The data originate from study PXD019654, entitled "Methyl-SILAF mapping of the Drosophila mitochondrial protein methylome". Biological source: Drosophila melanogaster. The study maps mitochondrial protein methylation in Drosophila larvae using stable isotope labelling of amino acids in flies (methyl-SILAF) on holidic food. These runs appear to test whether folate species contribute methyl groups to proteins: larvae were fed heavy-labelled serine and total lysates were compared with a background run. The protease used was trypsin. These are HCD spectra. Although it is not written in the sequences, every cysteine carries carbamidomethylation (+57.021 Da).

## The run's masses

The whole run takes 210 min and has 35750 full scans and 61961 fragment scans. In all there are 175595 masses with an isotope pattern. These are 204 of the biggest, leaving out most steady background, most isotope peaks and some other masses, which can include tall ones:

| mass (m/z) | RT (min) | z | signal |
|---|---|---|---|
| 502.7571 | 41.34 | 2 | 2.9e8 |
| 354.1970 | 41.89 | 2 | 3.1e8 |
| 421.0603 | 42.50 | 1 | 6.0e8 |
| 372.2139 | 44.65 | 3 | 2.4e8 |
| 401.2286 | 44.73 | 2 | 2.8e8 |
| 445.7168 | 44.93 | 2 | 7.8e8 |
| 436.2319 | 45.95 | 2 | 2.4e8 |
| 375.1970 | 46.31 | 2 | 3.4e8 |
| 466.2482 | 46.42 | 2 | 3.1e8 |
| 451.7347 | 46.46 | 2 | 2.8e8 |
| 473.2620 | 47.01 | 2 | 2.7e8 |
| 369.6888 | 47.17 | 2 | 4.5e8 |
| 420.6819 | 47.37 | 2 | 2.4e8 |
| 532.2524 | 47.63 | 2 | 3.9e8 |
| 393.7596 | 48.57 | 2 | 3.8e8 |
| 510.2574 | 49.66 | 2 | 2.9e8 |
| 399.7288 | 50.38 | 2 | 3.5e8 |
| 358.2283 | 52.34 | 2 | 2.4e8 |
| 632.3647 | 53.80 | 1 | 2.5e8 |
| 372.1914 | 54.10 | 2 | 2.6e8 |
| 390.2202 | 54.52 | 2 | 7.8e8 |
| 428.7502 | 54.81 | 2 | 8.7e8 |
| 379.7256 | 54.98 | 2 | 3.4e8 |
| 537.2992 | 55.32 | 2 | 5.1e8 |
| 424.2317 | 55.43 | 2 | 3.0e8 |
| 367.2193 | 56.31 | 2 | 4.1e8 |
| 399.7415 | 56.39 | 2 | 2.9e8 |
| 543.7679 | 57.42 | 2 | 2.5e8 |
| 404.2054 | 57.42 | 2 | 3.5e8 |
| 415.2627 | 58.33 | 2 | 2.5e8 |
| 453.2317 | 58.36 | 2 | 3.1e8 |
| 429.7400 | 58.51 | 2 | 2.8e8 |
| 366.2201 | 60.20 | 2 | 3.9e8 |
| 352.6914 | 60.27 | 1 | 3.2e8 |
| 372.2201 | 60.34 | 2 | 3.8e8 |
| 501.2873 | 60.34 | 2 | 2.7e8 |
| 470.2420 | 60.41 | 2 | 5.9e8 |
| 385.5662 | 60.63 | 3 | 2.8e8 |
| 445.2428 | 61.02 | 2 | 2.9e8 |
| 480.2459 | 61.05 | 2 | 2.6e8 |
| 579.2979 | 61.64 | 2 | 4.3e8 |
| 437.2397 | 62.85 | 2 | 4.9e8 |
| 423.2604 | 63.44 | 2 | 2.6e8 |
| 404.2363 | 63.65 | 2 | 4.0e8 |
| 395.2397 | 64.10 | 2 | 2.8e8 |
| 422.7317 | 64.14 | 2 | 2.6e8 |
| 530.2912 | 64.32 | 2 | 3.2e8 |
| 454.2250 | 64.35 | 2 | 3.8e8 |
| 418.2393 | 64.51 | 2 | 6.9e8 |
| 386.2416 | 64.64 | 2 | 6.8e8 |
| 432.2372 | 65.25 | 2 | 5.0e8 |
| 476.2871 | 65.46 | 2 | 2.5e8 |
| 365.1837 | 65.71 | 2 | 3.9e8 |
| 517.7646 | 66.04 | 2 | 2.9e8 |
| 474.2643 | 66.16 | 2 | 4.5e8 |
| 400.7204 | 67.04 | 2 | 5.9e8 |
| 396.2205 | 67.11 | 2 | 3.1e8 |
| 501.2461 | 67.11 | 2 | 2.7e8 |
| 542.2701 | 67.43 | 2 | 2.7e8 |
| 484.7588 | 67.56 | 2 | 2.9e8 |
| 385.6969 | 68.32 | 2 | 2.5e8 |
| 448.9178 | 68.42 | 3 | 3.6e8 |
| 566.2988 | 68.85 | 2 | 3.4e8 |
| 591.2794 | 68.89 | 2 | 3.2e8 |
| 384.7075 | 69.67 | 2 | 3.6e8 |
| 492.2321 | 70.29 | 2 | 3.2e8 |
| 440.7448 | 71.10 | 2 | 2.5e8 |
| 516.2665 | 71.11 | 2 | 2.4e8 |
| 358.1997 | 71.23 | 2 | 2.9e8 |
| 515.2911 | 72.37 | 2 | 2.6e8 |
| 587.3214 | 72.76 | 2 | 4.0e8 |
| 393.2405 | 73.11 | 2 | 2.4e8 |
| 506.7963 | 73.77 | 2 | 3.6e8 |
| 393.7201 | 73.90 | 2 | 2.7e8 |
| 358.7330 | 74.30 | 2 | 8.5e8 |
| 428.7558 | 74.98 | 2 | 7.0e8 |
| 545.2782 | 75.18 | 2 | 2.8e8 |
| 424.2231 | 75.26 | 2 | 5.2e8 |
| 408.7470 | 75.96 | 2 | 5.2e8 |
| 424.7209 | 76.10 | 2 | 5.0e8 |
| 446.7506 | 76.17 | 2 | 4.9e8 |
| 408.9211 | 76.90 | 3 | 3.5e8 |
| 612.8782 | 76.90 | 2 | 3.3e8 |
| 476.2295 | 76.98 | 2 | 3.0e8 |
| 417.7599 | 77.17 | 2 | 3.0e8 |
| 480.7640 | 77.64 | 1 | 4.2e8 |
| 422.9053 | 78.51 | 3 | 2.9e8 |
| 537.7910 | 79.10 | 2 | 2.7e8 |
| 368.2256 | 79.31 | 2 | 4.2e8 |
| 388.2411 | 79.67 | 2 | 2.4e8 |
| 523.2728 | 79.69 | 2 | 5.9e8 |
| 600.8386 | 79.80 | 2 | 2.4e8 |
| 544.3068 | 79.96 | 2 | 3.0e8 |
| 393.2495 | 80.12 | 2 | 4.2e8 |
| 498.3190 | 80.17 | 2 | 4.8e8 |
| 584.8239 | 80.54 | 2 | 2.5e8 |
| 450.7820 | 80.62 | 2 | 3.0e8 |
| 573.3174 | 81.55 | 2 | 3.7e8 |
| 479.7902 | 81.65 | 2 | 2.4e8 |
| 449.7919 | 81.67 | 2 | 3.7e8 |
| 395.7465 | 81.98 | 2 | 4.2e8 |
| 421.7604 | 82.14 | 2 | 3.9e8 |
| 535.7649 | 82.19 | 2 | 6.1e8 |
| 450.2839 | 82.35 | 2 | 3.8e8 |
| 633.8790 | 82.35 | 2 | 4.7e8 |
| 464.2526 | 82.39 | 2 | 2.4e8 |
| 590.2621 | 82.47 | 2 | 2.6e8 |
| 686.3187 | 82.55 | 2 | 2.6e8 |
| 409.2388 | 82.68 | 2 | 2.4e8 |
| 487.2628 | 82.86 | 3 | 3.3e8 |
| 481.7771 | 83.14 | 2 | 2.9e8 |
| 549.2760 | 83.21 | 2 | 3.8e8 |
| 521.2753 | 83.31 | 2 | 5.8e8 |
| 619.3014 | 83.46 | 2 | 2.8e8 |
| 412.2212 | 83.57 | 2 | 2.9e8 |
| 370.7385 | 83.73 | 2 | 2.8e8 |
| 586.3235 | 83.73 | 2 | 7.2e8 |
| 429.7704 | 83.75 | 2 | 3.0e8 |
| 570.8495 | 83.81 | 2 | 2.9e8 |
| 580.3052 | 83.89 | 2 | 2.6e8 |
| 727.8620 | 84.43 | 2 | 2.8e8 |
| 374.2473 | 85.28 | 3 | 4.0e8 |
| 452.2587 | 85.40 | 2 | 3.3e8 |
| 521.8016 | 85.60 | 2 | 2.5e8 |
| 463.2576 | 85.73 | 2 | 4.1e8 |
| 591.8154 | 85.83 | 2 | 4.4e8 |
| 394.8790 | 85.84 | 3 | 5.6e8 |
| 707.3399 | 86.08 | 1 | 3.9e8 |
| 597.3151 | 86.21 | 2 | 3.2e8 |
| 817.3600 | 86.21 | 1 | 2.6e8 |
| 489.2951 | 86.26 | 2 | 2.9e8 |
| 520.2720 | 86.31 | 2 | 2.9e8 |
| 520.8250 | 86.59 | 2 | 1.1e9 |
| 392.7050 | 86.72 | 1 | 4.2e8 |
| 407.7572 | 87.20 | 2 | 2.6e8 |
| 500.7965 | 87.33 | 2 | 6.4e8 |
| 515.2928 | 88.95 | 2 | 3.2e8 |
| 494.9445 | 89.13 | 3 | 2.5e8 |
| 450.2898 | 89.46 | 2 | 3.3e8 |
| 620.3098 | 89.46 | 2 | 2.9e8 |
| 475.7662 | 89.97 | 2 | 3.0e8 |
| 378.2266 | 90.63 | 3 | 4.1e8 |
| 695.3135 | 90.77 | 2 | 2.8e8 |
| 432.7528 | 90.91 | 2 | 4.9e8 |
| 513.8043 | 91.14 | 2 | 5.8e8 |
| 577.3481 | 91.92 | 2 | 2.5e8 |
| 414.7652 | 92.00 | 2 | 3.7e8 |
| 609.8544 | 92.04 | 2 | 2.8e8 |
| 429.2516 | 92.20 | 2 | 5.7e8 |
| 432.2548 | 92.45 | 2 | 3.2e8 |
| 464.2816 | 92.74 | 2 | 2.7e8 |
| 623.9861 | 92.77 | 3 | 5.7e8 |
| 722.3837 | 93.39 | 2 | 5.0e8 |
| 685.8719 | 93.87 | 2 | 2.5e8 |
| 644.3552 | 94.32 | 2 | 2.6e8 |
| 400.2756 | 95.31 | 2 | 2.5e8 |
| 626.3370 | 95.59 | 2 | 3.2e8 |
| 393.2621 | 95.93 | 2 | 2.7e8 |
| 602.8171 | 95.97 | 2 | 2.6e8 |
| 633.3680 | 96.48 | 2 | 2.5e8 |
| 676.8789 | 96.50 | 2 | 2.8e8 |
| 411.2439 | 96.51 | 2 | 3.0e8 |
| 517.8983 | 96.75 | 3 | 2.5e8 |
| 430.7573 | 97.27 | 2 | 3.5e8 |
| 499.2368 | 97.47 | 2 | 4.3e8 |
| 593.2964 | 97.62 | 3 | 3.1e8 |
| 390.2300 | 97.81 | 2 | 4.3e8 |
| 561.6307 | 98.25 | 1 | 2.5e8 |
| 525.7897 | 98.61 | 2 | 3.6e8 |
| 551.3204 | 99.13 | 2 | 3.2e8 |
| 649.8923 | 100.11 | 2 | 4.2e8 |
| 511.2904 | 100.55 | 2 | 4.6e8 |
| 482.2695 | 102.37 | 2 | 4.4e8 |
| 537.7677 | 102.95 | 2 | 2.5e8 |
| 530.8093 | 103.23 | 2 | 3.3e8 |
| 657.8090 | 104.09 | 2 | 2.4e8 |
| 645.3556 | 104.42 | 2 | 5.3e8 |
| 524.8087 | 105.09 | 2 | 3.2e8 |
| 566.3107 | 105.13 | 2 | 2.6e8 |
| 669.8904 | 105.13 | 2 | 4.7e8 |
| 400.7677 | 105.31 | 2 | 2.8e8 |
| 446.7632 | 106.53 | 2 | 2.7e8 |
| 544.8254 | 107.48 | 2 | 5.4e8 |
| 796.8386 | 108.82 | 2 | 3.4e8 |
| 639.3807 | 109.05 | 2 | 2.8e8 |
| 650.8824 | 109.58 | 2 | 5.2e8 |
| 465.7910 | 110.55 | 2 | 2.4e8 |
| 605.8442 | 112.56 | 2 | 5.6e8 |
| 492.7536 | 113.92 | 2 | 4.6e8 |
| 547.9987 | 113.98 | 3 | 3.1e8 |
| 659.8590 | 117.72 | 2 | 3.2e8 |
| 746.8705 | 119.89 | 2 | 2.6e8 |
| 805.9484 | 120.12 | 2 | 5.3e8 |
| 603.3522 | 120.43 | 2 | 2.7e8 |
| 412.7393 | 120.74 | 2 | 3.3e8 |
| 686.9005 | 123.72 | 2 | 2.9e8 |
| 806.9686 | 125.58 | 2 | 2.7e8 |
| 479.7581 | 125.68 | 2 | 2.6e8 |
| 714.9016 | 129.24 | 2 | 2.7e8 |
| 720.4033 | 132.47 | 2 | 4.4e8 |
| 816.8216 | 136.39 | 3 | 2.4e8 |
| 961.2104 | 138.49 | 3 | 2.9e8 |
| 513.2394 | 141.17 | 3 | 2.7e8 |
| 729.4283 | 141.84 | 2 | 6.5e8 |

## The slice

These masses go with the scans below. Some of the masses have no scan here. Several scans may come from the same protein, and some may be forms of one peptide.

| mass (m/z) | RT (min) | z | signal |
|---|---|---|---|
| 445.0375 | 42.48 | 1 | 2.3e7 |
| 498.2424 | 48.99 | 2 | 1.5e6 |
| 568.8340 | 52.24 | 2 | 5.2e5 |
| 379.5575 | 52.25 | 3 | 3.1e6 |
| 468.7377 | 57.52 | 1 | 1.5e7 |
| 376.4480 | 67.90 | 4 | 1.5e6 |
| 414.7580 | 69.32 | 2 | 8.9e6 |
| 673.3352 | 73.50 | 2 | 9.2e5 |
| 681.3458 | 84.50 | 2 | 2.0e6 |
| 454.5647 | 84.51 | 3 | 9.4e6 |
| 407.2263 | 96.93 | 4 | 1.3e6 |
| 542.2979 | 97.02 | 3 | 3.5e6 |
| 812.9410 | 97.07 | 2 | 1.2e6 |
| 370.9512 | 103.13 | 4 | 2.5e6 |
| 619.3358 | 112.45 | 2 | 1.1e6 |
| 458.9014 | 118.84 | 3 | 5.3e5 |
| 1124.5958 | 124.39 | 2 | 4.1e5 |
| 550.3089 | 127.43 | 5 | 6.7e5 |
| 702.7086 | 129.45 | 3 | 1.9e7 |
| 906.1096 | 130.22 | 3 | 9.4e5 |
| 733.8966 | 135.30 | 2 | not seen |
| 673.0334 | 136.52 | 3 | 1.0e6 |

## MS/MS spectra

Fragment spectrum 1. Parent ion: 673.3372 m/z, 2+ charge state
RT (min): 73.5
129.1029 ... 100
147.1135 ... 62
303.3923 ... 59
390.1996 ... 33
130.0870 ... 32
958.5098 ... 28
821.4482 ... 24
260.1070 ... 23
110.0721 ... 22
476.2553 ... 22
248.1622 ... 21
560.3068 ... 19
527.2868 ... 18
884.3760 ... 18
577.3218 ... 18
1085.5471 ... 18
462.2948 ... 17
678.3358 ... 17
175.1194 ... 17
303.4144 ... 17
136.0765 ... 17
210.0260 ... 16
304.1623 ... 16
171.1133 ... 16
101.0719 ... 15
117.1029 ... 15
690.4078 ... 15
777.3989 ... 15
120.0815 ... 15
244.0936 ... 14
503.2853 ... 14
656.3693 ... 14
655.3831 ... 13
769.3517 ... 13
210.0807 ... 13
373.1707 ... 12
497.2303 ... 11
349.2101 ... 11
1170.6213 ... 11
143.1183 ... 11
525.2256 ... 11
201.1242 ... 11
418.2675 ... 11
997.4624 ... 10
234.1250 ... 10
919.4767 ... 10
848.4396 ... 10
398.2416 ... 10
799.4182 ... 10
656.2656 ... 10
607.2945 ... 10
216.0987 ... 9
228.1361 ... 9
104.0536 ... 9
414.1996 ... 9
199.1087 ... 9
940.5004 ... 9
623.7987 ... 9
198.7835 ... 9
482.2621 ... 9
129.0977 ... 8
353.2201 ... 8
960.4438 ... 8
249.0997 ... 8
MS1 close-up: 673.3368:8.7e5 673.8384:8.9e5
Leading candidate: VCQHMIDITTK
Confidence in the match: 99%
Source protein: Phosphatidylinositol-4,5-bisphosphate 4-phosphatase (Dmel\CG6707, Q9VT69)
Matched peaks: [(147.1135, "y1"), (248.1622, "y2"), (349.2101, "y3"), (462.2948, "y4"), (577.3218, "y5"), (690.4078, "y6"), (821.4482, "y7"), (958.5098, "y8"), (623.7987, "y10²⁺"), (260.1070, "b2"), (525.2256, "b4"), (656.2656, "b5"), (769.3517, "b6"), (884.3760, "b7"), (997.4624, "b8"), (129.1029, "y1-H2O"), (130.0870, "y1-NH3"), (940.5004, "y8-H2O"), (497.2303, "a4"), (101.0719, "immonium Q"), (104.0536, "immonium M"), (110.0721, "immonium H")]

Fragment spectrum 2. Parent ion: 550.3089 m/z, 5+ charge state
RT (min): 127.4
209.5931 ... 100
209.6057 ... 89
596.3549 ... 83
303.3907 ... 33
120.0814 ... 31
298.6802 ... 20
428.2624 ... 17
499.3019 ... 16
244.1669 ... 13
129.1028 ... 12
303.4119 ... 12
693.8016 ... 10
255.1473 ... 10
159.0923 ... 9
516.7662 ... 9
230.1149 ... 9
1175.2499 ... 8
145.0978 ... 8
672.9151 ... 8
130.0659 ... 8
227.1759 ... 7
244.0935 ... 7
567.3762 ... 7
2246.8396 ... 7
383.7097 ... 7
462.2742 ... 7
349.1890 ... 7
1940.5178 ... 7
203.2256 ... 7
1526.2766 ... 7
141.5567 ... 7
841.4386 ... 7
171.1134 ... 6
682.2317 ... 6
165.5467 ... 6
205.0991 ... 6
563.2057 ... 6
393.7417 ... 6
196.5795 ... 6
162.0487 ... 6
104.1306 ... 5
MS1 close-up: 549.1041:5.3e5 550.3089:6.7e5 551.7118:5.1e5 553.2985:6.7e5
Leading candidate: no peptide assigned

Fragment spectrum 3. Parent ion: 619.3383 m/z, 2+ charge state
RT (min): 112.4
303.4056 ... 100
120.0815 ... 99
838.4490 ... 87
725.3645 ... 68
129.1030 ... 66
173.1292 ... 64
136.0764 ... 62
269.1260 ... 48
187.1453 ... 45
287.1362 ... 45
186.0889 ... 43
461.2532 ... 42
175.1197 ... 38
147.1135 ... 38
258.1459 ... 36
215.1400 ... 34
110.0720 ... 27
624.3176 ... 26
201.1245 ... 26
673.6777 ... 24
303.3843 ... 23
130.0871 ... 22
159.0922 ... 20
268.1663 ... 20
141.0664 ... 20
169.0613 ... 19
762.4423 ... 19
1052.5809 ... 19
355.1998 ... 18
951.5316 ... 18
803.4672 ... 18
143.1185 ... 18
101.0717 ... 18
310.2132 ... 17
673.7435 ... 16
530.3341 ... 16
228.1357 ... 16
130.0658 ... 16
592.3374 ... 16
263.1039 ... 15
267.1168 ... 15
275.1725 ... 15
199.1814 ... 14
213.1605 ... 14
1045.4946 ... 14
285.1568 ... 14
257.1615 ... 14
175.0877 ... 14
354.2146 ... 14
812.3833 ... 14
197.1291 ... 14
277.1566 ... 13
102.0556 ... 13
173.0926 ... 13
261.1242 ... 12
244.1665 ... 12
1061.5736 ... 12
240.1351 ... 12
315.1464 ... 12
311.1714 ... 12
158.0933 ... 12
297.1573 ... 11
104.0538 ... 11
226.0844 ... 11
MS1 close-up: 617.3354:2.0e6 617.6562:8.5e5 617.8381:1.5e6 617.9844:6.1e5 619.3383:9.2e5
Leading candidate: ANTLLTYWQK
Confidence in the match: 99%
Source protein: tyrosinase (Q27598)
Matched peaks: [(147.1135, "y1"), (275.1725, "y2"), (461.2532, "y3"), (624.3176, "y4"), (725.3645, "y5"), (838.4490, "y6"), (951.5316, "y7"), (1052.5809, "y8"), (186.0889, "b2"), (287.1362, "b3"), (129.1030, "y1-H2O"), (130.0871, "y1-NH3"), (257.1615, "y2-H2O"), (258.1459, "y2-NH3"), (169.0613, "b2-NH3"), (269.1260, "b3-H2O"), (158.0933, "a2"), (101.0717, "immonium Q"), (136.0764, "immonium Y"), (159.0922, "immonium W")]

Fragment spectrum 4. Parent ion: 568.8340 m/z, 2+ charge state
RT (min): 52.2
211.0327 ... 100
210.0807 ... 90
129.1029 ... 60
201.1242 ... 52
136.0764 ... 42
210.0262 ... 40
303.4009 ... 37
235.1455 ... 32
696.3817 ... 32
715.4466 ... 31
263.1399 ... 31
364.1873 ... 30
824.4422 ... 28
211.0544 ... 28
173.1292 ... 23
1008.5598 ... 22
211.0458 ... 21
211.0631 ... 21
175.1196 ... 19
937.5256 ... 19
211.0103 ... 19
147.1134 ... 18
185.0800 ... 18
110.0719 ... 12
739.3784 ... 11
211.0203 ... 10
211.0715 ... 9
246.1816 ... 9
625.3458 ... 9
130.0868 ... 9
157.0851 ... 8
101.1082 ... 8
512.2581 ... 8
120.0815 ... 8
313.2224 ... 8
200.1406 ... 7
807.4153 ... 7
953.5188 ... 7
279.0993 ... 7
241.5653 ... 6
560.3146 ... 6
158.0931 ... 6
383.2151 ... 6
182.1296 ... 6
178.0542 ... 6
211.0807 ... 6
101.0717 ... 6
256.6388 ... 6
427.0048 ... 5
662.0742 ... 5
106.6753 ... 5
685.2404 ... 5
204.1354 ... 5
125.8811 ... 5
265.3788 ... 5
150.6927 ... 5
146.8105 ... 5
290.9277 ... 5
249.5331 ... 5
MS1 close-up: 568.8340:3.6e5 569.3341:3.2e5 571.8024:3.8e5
Leading candidate: KALQALEHAR
Confidence in the match: 99%
Source protein: Small ribosomal subunit protein eS19A (RpS19a, P39018)
Matched peaks: [(175.1196, "y1"), (383.2151, "y3"), (512.2581, "y4"), (625.3458, "y5"), (696.3817, "y6"), (824.4422, "y7"), (937.5256, "y8"), (1008.5598, "y9"), (200.1406, "b2"), (313.2224, "b3"), (158.0931, "y1-NH3"), (807.4153, "y7-NH3"), (182.1296, "b2-H2O"), (101.1082, "a1"), (560.3146, "p-NH3²⁺"), (101.0717, "immonium Q"), (110.0719, "immonium H")]

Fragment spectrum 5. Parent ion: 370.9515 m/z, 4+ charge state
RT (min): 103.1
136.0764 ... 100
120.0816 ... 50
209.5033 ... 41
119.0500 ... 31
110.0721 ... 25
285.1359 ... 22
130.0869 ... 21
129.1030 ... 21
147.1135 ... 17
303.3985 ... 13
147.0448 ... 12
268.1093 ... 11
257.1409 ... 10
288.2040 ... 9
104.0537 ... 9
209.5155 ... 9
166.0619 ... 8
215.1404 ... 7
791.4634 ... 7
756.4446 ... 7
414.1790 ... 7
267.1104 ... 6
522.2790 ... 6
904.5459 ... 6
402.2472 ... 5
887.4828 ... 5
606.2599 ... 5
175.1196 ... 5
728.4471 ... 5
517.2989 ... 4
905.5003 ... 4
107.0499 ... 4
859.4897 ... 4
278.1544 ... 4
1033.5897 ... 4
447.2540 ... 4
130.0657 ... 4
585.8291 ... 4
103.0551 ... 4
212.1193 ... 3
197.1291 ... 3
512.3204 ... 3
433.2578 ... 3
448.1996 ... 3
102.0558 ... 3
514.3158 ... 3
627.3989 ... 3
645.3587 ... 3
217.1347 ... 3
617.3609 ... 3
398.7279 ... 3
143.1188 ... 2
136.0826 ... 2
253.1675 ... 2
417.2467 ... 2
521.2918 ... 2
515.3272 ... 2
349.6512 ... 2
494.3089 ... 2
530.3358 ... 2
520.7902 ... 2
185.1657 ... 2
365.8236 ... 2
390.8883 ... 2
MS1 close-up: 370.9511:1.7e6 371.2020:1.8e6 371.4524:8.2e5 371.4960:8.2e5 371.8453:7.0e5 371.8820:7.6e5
Leading candidate: YFHEILRPFMK
Confidence in the match: 99%
Source protein: Acyl-coenzyme A oxidase (Acox57D-p, Q7K0I0)
Matched peaks: [(147.1135, "y1"), (278.1544, "y2"), (522.2790, "y4"), (791.4634, "y6"), (904.5459, "y7"), (1033.5897, "y8"), (517.2989, "y8²⁺"), (585.8291, "y9²⁺"), (390.8883, "y9³⁺"), (448.1996, "b3"), (129.1030, "y1-H2O"), (130.0869, "y1-NH3"), (257.1409, "internal FH-CO"), (267.1104, "internal HE"), (285.1359, "internal FH"), (414.1790, "internal FHE"), (512.3204, "internal EILR"), (514.3158, "internal LRPF"), (102.0558, "immonium E"), (104.0537, "immonium M"), (110.0721, "immonium H"), (120.0816, "immonium F"), (136.0764, "immonium Y")]

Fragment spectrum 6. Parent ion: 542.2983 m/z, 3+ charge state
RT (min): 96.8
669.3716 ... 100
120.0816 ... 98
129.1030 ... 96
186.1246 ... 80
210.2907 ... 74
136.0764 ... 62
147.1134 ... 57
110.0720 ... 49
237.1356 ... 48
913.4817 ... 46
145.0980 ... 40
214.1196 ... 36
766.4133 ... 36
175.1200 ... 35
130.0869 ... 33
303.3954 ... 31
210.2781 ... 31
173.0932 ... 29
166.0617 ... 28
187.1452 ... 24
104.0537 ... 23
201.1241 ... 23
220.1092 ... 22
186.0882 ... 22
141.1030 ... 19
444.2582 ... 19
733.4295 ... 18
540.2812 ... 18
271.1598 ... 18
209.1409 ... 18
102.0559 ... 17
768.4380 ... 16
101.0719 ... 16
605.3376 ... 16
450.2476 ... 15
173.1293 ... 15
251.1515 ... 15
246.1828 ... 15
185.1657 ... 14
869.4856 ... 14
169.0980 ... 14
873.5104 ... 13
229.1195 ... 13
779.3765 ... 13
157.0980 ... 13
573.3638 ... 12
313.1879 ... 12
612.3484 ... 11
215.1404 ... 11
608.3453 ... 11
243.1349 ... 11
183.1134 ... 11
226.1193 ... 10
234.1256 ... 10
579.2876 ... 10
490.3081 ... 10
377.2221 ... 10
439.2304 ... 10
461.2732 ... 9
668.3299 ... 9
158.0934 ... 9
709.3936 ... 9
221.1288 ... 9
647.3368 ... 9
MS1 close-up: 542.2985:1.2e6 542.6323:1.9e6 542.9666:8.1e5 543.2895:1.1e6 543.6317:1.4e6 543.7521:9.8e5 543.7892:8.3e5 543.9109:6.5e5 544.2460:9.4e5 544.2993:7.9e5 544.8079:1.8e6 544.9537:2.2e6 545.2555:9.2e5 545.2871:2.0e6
Leading candidate: VHGQIDELKDIMVK
Confidence in the match: 99%
Source protein: Vesicle-associated membrane protein 7 (Vamp7, Q7JYX5)
Matched peaks: [(147.1134, "y1"), (246.1828, "y2"), (377.2221, "y3"), (490.3081, "y4"), (605.3376, "y5"), (733.4295, "y6"), (237.1356, "b2"), (779.3765, "b7"), (129.1030, "y1-H2O"), (130.0869, "y1-NH3"), (209.1409, "a2"), (101.0719, "immonium Q"), (102.0559, "immonium E"), (104.0537, "immonium M"), (110.0720, "immonium H")]

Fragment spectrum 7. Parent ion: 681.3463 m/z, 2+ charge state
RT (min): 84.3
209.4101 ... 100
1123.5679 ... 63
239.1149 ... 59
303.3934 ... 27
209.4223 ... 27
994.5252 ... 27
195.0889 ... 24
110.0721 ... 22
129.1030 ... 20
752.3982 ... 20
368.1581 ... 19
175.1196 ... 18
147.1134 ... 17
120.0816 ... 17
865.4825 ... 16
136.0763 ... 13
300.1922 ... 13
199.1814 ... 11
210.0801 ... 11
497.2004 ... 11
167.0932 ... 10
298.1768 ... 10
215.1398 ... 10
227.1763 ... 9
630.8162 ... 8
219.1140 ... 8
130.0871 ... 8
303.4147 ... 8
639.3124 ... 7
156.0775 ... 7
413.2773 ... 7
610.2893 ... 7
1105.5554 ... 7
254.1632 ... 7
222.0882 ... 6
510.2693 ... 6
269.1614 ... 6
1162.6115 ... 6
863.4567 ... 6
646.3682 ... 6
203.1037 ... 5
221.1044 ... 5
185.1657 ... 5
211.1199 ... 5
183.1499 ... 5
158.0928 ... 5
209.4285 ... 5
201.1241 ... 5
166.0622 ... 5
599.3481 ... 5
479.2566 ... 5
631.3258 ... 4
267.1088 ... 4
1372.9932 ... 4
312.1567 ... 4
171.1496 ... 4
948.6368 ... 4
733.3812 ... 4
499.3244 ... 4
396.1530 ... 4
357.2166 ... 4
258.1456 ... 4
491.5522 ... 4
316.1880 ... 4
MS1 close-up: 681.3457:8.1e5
Leading candidate: THEEIIEFSTR
Confidence in the match: 90%
Source protein: Acyl-coenzyme A oxidase (Acox57D-p, Q7K0I0)
Matched peaks: [(175.1196, "y1"), (510.2693, "y4"), (639.3124, "y5"), (752.3982, "y6"), (865.4825, "y7"), (994.5252, "y8"), (1123.5679, "y9"), (630.8162, "y10²⁺"), (239.1149, "b2"), (368.1581, "b3"), (497.2004, "b4"), (610.2893, "b5"), (158.0928, "y1-NH3"), (1105.5554, "y9-H2O"), (221.1044, "b2-H2O"), (211.1199, "a2"), (199.1814, "internal II-CO"), (227.1763, "internal II"), (267.1088, "internal HE"), (396.1530, "internal HEE"), (110.0721, "immonium H"), (120.0816, "immonium F")]

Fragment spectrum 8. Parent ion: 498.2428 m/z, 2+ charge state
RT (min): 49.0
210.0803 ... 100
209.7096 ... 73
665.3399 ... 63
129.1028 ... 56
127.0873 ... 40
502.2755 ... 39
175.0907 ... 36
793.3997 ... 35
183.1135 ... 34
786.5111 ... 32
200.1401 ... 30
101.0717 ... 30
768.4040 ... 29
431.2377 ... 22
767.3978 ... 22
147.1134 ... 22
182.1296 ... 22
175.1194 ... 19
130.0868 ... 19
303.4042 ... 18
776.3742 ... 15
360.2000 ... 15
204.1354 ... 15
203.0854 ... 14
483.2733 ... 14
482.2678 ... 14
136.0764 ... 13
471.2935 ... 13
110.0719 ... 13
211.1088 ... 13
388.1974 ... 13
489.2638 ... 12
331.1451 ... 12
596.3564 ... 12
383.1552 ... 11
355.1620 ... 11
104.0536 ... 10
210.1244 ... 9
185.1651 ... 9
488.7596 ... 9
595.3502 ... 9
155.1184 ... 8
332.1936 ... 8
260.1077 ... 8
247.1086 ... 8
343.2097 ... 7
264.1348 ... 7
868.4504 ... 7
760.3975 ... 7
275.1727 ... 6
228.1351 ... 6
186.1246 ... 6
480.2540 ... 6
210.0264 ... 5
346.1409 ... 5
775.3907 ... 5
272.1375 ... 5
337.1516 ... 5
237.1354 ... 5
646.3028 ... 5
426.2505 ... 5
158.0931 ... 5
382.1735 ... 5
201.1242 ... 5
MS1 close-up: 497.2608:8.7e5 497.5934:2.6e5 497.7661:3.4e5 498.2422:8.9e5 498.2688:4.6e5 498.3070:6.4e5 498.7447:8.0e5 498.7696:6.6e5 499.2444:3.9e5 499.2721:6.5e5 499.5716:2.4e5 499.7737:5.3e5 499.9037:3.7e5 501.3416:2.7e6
Leading candidate: AMQYAAANR
Confidence in the match: 99%
Source protein: Acyl-coenzyme A oxidase (Acox57D-p, Q7K0I0)
Matched peaks: [(175.1194, "y1"), (360.2000, "y3"), (431.2377, "y4"), (502.2755, "y5"), (665.3399, "y6"), (793.3997, "y7"), (203.0854, "b2"), (331.1451, "b3"), (158.0931, "y1-NH3"), (272.1375, "y2-NH3"), (776.3742, "y7-NH3"), (175.0907, "a2"), (101.0717, "immonium Q"), (104.0536, "immonium M"), (136.0764, "immonium Y")]

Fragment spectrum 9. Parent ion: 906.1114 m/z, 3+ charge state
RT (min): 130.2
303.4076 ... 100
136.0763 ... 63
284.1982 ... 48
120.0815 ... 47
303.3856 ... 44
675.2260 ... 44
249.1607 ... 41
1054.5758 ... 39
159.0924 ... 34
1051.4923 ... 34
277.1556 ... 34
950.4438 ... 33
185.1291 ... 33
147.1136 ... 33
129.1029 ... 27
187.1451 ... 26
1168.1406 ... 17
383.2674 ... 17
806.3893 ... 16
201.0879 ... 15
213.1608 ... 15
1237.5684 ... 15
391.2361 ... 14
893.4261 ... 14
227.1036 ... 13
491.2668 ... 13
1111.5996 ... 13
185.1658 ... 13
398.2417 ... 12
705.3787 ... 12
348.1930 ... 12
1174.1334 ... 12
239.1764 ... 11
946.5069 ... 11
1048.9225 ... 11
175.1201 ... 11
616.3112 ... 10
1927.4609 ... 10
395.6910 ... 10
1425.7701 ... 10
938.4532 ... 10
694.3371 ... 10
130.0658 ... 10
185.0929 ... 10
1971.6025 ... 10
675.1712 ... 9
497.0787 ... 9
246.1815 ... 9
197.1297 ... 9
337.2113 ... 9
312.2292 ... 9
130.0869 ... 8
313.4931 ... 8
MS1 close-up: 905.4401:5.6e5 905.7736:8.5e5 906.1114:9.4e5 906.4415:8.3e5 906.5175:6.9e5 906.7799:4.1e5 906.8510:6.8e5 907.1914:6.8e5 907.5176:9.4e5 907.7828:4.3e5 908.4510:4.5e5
Leading candidate: YLAEVQKNPEFGTWTGSWENMVK with an M+2 precursor
Confidence in the match: 99%
Source protein: Acyl-coenzyme A oxidase (Acox57D-p, Q7K0I0)
Matched peaks: [(147.1136, "y1"), (246.1815, "y2"), (491.2668, "y4"), (806.3893, "y6"), (893.4261, "y7"), (950.4438, "y8"), (1051.4923, "y9"), (1237.5684, "y10"), (277.1556, "b2"), (348.1930, "b3"), (946.5069, "b8"), (129.1029, "y1-H2O"), (130.0869, "y1-NH3"), (249.1607, "a2"), (120.0815, "immonium F"), (136.0763, "immonium Y"), (159.0924, "immonium W")]

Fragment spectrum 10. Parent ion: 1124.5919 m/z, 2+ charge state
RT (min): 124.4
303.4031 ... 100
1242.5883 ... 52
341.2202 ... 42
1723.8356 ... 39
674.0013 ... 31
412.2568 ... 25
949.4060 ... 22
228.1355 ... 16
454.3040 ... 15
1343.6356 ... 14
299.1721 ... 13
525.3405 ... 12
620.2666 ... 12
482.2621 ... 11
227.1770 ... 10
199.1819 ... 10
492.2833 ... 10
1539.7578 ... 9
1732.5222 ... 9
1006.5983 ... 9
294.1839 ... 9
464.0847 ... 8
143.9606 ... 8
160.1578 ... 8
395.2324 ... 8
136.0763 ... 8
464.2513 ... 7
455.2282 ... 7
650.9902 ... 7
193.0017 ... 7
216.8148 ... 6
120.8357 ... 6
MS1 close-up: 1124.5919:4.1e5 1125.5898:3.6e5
Leading candidate: IINLAPSPVTPPVPTMPGMCR
Confidence in the match: 90%
Source protein: Phosphatidylinositol-4,5-bisphosphate 4-phosphatase (Dmel\CG6707, Q9VT69)
Matched peaks: [(620.2666, "y5"), (949.4060, "y8"), (1242.5883, "y11"), (1343.6356, "y12"), (1539.7578, "y14"), (1723.8356, "y16"), (227.1770, "b2"), (341.2202, "b3"), (454.3040, "b4"), (525.3405, "b5"), (1006.5983, "b10"), (199.1819, "a2"), (228.1355, "internal IN"), (294.1839, "internal PPV"), (299.1721, "internal NLA"), (395.2324, "internal PVTP"), (412.2568, "internal INLA"), (482.2621, "internal PSPVT"), (492.2833, "internal PVTPP")]

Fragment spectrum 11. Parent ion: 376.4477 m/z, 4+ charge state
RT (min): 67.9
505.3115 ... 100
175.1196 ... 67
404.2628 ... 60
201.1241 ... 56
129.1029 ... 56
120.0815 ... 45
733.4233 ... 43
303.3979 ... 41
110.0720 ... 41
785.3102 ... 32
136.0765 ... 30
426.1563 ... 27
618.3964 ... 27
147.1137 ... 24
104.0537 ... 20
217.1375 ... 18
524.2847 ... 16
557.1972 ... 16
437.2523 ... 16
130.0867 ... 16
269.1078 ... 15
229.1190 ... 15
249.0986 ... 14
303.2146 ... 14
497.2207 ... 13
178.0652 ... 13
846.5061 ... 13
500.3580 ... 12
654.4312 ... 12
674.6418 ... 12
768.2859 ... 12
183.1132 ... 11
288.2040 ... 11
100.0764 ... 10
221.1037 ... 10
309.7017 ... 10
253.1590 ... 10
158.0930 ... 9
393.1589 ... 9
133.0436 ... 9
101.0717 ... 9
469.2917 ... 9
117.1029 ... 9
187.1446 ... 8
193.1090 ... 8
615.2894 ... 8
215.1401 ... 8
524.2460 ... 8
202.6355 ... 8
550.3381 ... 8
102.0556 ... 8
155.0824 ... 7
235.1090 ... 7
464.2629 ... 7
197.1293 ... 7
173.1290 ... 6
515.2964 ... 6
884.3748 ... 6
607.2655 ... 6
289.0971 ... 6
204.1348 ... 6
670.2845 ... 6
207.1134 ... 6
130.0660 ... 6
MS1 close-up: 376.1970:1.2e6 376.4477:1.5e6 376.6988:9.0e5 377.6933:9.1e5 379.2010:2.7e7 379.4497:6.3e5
Leading candidate: VCQHMIDITTKR with an M+1 precursor
Confidence in the match: 99%
Source protein: Phosphatidylinositol-4,5-bisphosphate 4-phosphatase (Dmel\CG6707, Q9VT69)
Matched peaks: [(175.1196, "y1"), (303.2146, "y2"), (404.2628, "y3"), (202.6355, "y3²⁺"), (505.3115, "y4"), (253.1590, "y4²⁺"), (618.3964, "y5"), (309.7017, "y5²⁺"), (733.4233, "y6"), (846.5061, "y7"), (884.3748, "b7"), (158.0930, "y1-NH3"), (426.1563, "internal CQH"), (497.2207, "internal HMID"), (557.1972, "internal CQHM"), (101.0717, "immonium Q"), (104.0537, "immonium M"), (110.0720, "immonium H"), (133.0436, "immonium C(cam)")]

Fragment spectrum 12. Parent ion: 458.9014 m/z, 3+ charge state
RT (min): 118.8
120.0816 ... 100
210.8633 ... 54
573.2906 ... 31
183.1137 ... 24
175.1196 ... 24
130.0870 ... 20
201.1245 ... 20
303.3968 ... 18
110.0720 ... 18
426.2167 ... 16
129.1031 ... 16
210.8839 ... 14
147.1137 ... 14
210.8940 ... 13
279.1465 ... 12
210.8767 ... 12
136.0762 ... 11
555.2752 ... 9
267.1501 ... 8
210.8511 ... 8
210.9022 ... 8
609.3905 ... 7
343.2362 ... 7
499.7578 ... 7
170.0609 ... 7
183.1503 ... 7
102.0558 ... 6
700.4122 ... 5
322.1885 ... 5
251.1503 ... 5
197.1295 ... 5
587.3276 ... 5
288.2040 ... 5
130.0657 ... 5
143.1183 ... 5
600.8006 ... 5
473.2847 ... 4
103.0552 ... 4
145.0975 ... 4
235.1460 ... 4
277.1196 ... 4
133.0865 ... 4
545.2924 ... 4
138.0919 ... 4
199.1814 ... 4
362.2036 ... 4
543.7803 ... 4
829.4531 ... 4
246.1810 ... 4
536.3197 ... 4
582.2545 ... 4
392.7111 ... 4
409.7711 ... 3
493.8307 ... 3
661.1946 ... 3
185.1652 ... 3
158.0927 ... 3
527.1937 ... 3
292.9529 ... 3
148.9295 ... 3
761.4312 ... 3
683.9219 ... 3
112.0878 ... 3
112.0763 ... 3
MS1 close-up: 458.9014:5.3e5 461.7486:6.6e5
Leading candidate: unidentified

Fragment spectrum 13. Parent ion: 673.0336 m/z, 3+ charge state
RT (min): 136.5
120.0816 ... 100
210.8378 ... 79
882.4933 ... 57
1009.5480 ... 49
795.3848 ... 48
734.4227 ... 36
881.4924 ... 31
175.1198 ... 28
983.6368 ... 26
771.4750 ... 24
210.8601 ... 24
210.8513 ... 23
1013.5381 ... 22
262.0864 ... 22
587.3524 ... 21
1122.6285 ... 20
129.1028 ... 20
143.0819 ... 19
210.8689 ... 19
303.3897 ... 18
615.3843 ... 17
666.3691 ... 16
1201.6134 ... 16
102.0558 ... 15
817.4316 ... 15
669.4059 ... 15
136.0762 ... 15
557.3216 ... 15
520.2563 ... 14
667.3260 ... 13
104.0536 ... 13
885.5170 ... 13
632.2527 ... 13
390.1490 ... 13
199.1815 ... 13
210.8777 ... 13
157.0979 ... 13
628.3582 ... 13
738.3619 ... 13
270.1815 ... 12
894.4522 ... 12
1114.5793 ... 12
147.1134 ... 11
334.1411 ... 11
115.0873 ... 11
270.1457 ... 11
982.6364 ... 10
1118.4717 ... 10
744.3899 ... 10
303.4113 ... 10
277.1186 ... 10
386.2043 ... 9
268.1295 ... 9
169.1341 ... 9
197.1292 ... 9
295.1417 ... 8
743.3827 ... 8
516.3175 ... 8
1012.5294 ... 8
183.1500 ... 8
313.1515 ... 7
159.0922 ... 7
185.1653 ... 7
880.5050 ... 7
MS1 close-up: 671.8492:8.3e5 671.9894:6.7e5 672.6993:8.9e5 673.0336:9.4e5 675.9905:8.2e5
Leading candidate: RLPNANLTELVGAFGNMAK with an M+1 precursor
Confidence in the match: 99%
Source protein: tyrosinase (Q27598)
Matched peaks: [(147.1134, "y1"), (520.2563, "y5"), (667.3260, "y6"), (738.3619, "y7"), (795.3848, "y8"), (894.4522, "y9"), (666.3691, "b6"), (880.5050, "b8"), (1009.5480, "b9"), (1122.6285, "b10"), (129.1028, "y1-H2O"), (175.1198, "b3-H2O²⁺"), (270.1815, "internal LVG"), (102.0558, "immonium E"), (104.0536, "immonium M"), (120.0816, "immonium F")]

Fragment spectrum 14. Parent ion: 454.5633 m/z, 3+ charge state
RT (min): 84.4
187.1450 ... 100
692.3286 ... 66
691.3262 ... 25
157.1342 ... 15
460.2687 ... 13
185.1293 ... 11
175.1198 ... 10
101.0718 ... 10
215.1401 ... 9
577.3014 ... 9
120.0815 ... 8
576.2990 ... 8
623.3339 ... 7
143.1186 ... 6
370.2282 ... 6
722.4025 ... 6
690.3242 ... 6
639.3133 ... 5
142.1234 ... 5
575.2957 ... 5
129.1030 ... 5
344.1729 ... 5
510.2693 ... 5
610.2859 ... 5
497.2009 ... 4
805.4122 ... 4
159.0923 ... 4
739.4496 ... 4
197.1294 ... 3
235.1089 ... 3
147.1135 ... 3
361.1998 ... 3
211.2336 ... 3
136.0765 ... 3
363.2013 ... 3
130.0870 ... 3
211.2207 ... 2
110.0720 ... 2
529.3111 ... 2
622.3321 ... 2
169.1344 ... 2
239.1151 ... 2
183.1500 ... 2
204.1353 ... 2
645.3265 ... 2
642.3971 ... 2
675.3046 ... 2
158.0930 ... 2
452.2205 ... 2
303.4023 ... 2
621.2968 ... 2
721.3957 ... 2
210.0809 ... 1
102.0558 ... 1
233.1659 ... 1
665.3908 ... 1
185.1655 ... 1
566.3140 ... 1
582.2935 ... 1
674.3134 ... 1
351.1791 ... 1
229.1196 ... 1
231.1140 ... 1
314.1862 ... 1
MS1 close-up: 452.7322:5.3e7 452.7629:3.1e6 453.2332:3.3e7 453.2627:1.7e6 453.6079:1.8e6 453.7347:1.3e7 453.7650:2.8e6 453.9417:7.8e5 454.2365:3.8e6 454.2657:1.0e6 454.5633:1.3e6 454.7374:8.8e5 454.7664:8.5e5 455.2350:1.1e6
The same neutral mass as scan 7, in a different charge state and at about the same time. Recurring here: scan 7's b2, b4, b5, y1, y4 and y5.
Leading candidate: THEEIIEFSTR
Confidence in the match: 90%
Source protein: Acyl-coenzyme A oxidase (Acox57D-p, Q7K0I0)
Matched peaks: [(175.1198, "y1"), (363.2013, "y3"), (510.2693, "y4"), (639.3133, "y5"), (239.1151, "b2"), (497.2009, "b4"), (610.2859, "b5"), (158.0930, "y1-NH3"), (621.2968, "y5-H2O"), (582.2935, "a5"), (102.0558, "immonium E"), (110.0720, "immonium H"), (120.0815, "immonium F")]

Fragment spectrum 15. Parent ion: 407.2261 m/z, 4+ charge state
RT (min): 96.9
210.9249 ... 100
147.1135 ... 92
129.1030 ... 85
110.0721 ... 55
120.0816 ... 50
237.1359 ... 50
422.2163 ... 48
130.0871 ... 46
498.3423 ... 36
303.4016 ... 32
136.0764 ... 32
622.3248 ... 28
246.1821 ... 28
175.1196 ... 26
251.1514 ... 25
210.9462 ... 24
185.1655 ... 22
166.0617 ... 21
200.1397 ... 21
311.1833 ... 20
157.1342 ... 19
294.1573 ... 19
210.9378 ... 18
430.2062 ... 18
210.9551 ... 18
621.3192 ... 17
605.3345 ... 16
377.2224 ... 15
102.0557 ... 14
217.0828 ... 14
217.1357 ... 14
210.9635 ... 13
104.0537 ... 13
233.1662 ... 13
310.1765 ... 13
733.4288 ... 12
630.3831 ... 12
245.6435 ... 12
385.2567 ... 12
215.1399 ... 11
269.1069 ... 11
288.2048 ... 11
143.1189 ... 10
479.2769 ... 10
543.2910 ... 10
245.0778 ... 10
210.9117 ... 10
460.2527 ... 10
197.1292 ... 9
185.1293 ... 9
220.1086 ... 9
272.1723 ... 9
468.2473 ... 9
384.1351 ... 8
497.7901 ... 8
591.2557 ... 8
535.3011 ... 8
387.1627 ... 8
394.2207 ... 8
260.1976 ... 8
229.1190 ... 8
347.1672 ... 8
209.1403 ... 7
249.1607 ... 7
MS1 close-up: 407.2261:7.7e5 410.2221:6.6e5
Leading candidate: VHGQIDELKDIMVK with an M+1 precursor
Confidence in the match: 99%
Source protein: Vesicle-associated membrane protein 7 (Vamp7, Q7JYX5)
Matched peaks: [(147.1135, "y1"), (246.1821, "y2"), (377.2224, "y3"), (605.3345, "y5"), (733.4288, "y6"), (237.1359, "b2"), (294.1573, "b3"), (422.2163, "b4"), (535.3011, "b5"), (129.1030, "y1-H2O"), (130.0871, "y1-NH3"), (479.2769, "y8-H2O²⁺"), (209.1403, "a2"), (394.2207, "a4"), (102.0557, "immonium E"), (104.0537, "immonium M"), (110.0721, "immonium H")]

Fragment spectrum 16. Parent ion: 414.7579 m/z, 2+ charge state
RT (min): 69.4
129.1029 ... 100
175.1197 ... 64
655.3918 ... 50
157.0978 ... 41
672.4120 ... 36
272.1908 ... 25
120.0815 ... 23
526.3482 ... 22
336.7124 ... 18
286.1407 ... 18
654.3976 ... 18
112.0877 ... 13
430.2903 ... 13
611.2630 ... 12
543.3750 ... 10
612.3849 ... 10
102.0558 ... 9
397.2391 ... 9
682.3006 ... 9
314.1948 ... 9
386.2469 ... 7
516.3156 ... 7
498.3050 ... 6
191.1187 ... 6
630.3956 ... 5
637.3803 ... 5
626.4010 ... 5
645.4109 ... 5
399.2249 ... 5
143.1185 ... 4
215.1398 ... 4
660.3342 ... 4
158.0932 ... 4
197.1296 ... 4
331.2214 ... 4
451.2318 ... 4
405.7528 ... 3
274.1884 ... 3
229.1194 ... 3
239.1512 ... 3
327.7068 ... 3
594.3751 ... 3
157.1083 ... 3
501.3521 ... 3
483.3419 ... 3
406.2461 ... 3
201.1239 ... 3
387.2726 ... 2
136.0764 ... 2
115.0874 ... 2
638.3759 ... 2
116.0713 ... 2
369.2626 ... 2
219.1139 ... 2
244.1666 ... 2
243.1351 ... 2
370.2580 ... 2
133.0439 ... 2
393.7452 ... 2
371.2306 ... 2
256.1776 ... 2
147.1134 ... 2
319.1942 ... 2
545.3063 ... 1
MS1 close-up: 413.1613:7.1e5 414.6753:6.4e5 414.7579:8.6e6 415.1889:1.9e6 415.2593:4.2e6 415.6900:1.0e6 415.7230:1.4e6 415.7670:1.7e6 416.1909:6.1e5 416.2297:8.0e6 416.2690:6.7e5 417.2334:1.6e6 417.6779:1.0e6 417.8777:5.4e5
Leading candidate: GLDIVRR
Confidence in the match: 70%
Alternatives: something else (30%)
Source protein: DNA polymerase alpha catalytic subunit (PolA1, P26019), if the peptide is right
Matched peaks: [(175.1197, "y1"), (331.2214, "y2"), (430.2903, "y3"), (543.3750, "y4"), (272.1908, "y4²⁺"), (386.2469, "y6²⁺"), (286.1407, "b3"), (399.2249, "b4"), (654.3976, "b6"), (157.1083, "y1-H2O"), (158.0932, "y1-NH3"), (314.1948, "y2-NH3"), (526.3482, "y4-NH3"), (143.1185, "a2"), (371.2306, "a4"), (626.4010, "a6"), (405.7528, "p-H2O²⁺"), (406.2461, "p-NH3²⁺"), (369.2626, "internal IVR"), (112.0877, "immonium R-NH3")]

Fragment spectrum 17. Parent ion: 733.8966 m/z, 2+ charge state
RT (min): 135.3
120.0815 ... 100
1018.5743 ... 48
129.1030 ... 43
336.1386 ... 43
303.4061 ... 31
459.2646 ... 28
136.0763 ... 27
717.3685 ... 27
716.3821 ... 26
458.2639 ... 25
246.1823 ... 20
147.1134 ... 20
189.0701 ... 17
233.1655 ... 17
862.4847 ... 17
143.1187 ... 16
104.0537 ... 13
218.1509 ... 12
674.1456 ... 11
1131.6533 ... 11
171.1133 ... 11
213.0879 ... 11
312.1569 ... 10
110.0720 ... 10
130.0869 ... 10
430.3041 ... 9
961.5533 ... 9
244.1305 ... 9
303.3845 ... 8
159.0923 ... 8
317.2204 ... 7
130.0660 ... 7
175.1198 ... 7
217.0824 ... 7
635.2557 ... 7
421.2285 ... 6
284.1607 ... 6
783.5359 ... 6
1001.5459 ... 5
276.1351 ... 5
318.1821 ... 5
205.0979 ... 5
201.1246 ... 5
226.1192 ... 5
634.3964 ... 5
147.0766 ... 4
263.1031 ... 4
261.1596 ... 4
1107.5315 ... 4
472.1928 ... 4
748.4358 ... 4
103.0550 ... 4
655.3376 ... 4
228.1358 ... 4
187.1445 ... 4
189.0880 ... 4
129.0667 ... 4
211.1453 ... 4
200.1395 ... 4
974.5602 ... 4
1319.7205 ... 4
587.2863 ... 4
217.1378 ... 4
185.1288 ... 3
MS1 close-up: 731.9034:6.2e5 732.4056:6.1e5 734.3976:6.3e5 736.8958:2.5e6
Leading candidate: MGFIGVNNGFLGLK
Confidence in the match: 99%
Source protein: Acyl-coenzyme A oxidase (Acox57D-p, Q7K0I0)
Matched peaks: [(147.1134, "y1"), (317.2204, "y3"), (430.3041, "y4"), (634.3964, "y6"), (748.4358, "y7"), (862.4847, "y8"), (961.5533, "y9"), (1018.5743, "y10"), (1131.6533, "y11"), (189.0701, "b2"), (336.1386, "b3"), (129.1030, "y1-H2O"), (130.0869, "y1-NH3"), (1001.5459, "y10-NH3"), (318.1821, "internal GFI"), (104.0537, "immonium M"), (120.0815, "immonium F")]

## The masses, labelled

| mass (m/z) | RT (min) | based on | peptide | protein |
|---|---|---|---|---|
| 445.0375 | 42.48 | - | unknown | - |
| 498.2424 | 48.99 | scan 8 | AMQYAAANR | Acox57D-p |
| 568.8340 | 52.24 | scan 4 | KALQALEHAR | RpS19a |
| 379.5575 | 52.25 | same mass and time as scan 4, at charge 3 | KALQALEHAR | RpS19a |
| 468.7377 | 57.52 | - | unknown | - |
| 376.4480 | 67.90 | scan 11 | VCQHMIDITTKR with an M+1 precursor | Phosphatidylinositol-4,5-bisphosphate 4-phosphatase (Q9VT69) |
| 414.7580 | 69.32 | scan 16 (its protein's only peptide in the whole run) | GLDIVRR (uncertain) | PolA1, if the peptide is right (rests on one peptide) |
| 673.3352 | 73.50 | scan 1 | VCQHMIDITTK | Phosphatidylinositol-4,5-bisphosphate 4-phosphatase (Q9VT69) |
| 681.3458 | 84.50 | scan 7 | THEEIIEFSTR | Acox57D-p |
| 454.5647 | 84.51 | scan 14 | THEEIIEFSTR | Acox57D-p |
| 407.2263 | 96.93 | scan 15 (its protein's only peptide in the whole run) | VHGQIDELKDIMVK with an M+1 precursor | Vamp7 (rests on one peptide) |
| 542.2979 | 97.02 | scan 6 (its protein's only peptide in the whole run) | VHGQIDELKDIMVK | Vamp7 (rests on one peptide) |
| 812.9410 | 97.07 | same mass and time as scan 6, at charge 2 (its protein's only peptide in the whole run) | VHGQIDELKDIMVK | Vamp7 (rests on one peptide) |
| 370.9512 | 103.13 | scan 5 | YFHEILRPFMK | Acox57D-p |
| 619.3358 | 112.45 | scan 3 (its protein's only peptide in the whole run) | ANTLLTYWQK | tyrosinase (Q27598) (rests on one peptide) |
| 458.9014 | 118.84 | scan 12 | unknown | - |
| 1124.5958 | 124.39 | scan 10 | IINLAPSPVTPPVPTMPGMCR | Phosphatidylinositol-4,5-bisphosphate 4-phosphatase (Q9VT69) |
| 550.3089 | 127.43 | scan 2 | unknown | - |
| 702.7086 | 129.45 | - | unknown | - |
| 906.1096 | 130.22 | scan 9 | YLAEVQKNPEFGTWTGSWENMVK with an M+2 precursor | Acox57D-p |
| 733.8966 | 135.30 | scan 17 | MGFIGVNNGFLGLK | Acox57D-p |
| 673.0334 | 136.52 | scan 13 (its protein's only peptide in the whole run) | RLPNANLTELVGAFGNMAK with an M+1 precursor | tyrosinase (Q27598) (rests on one peptide) |

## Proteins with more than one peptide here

- Scans 1, 10 and 11: 3 peptides of Phosphatidylinositol-4,5-bisphosphate 4-phosphatase (Dmel\CG6707, Q9VT69). These scans cover residues 78-89 and 142-162 of its 266 residues.
- Scans 3 and 13: 2 peptides of tyrosinase (Q27598). These scans cover residues 450-459 and 657-675 of its 690 residues.
- Scans 5, 7, 8, 9, 14 and 17: 5 peptides of Acyl-coenzyme A oxidase (Acox57D-p, Q7K0I0). These scans cover residues 67-77, 250-263, 474-505 and 664-674 of its 677 residues.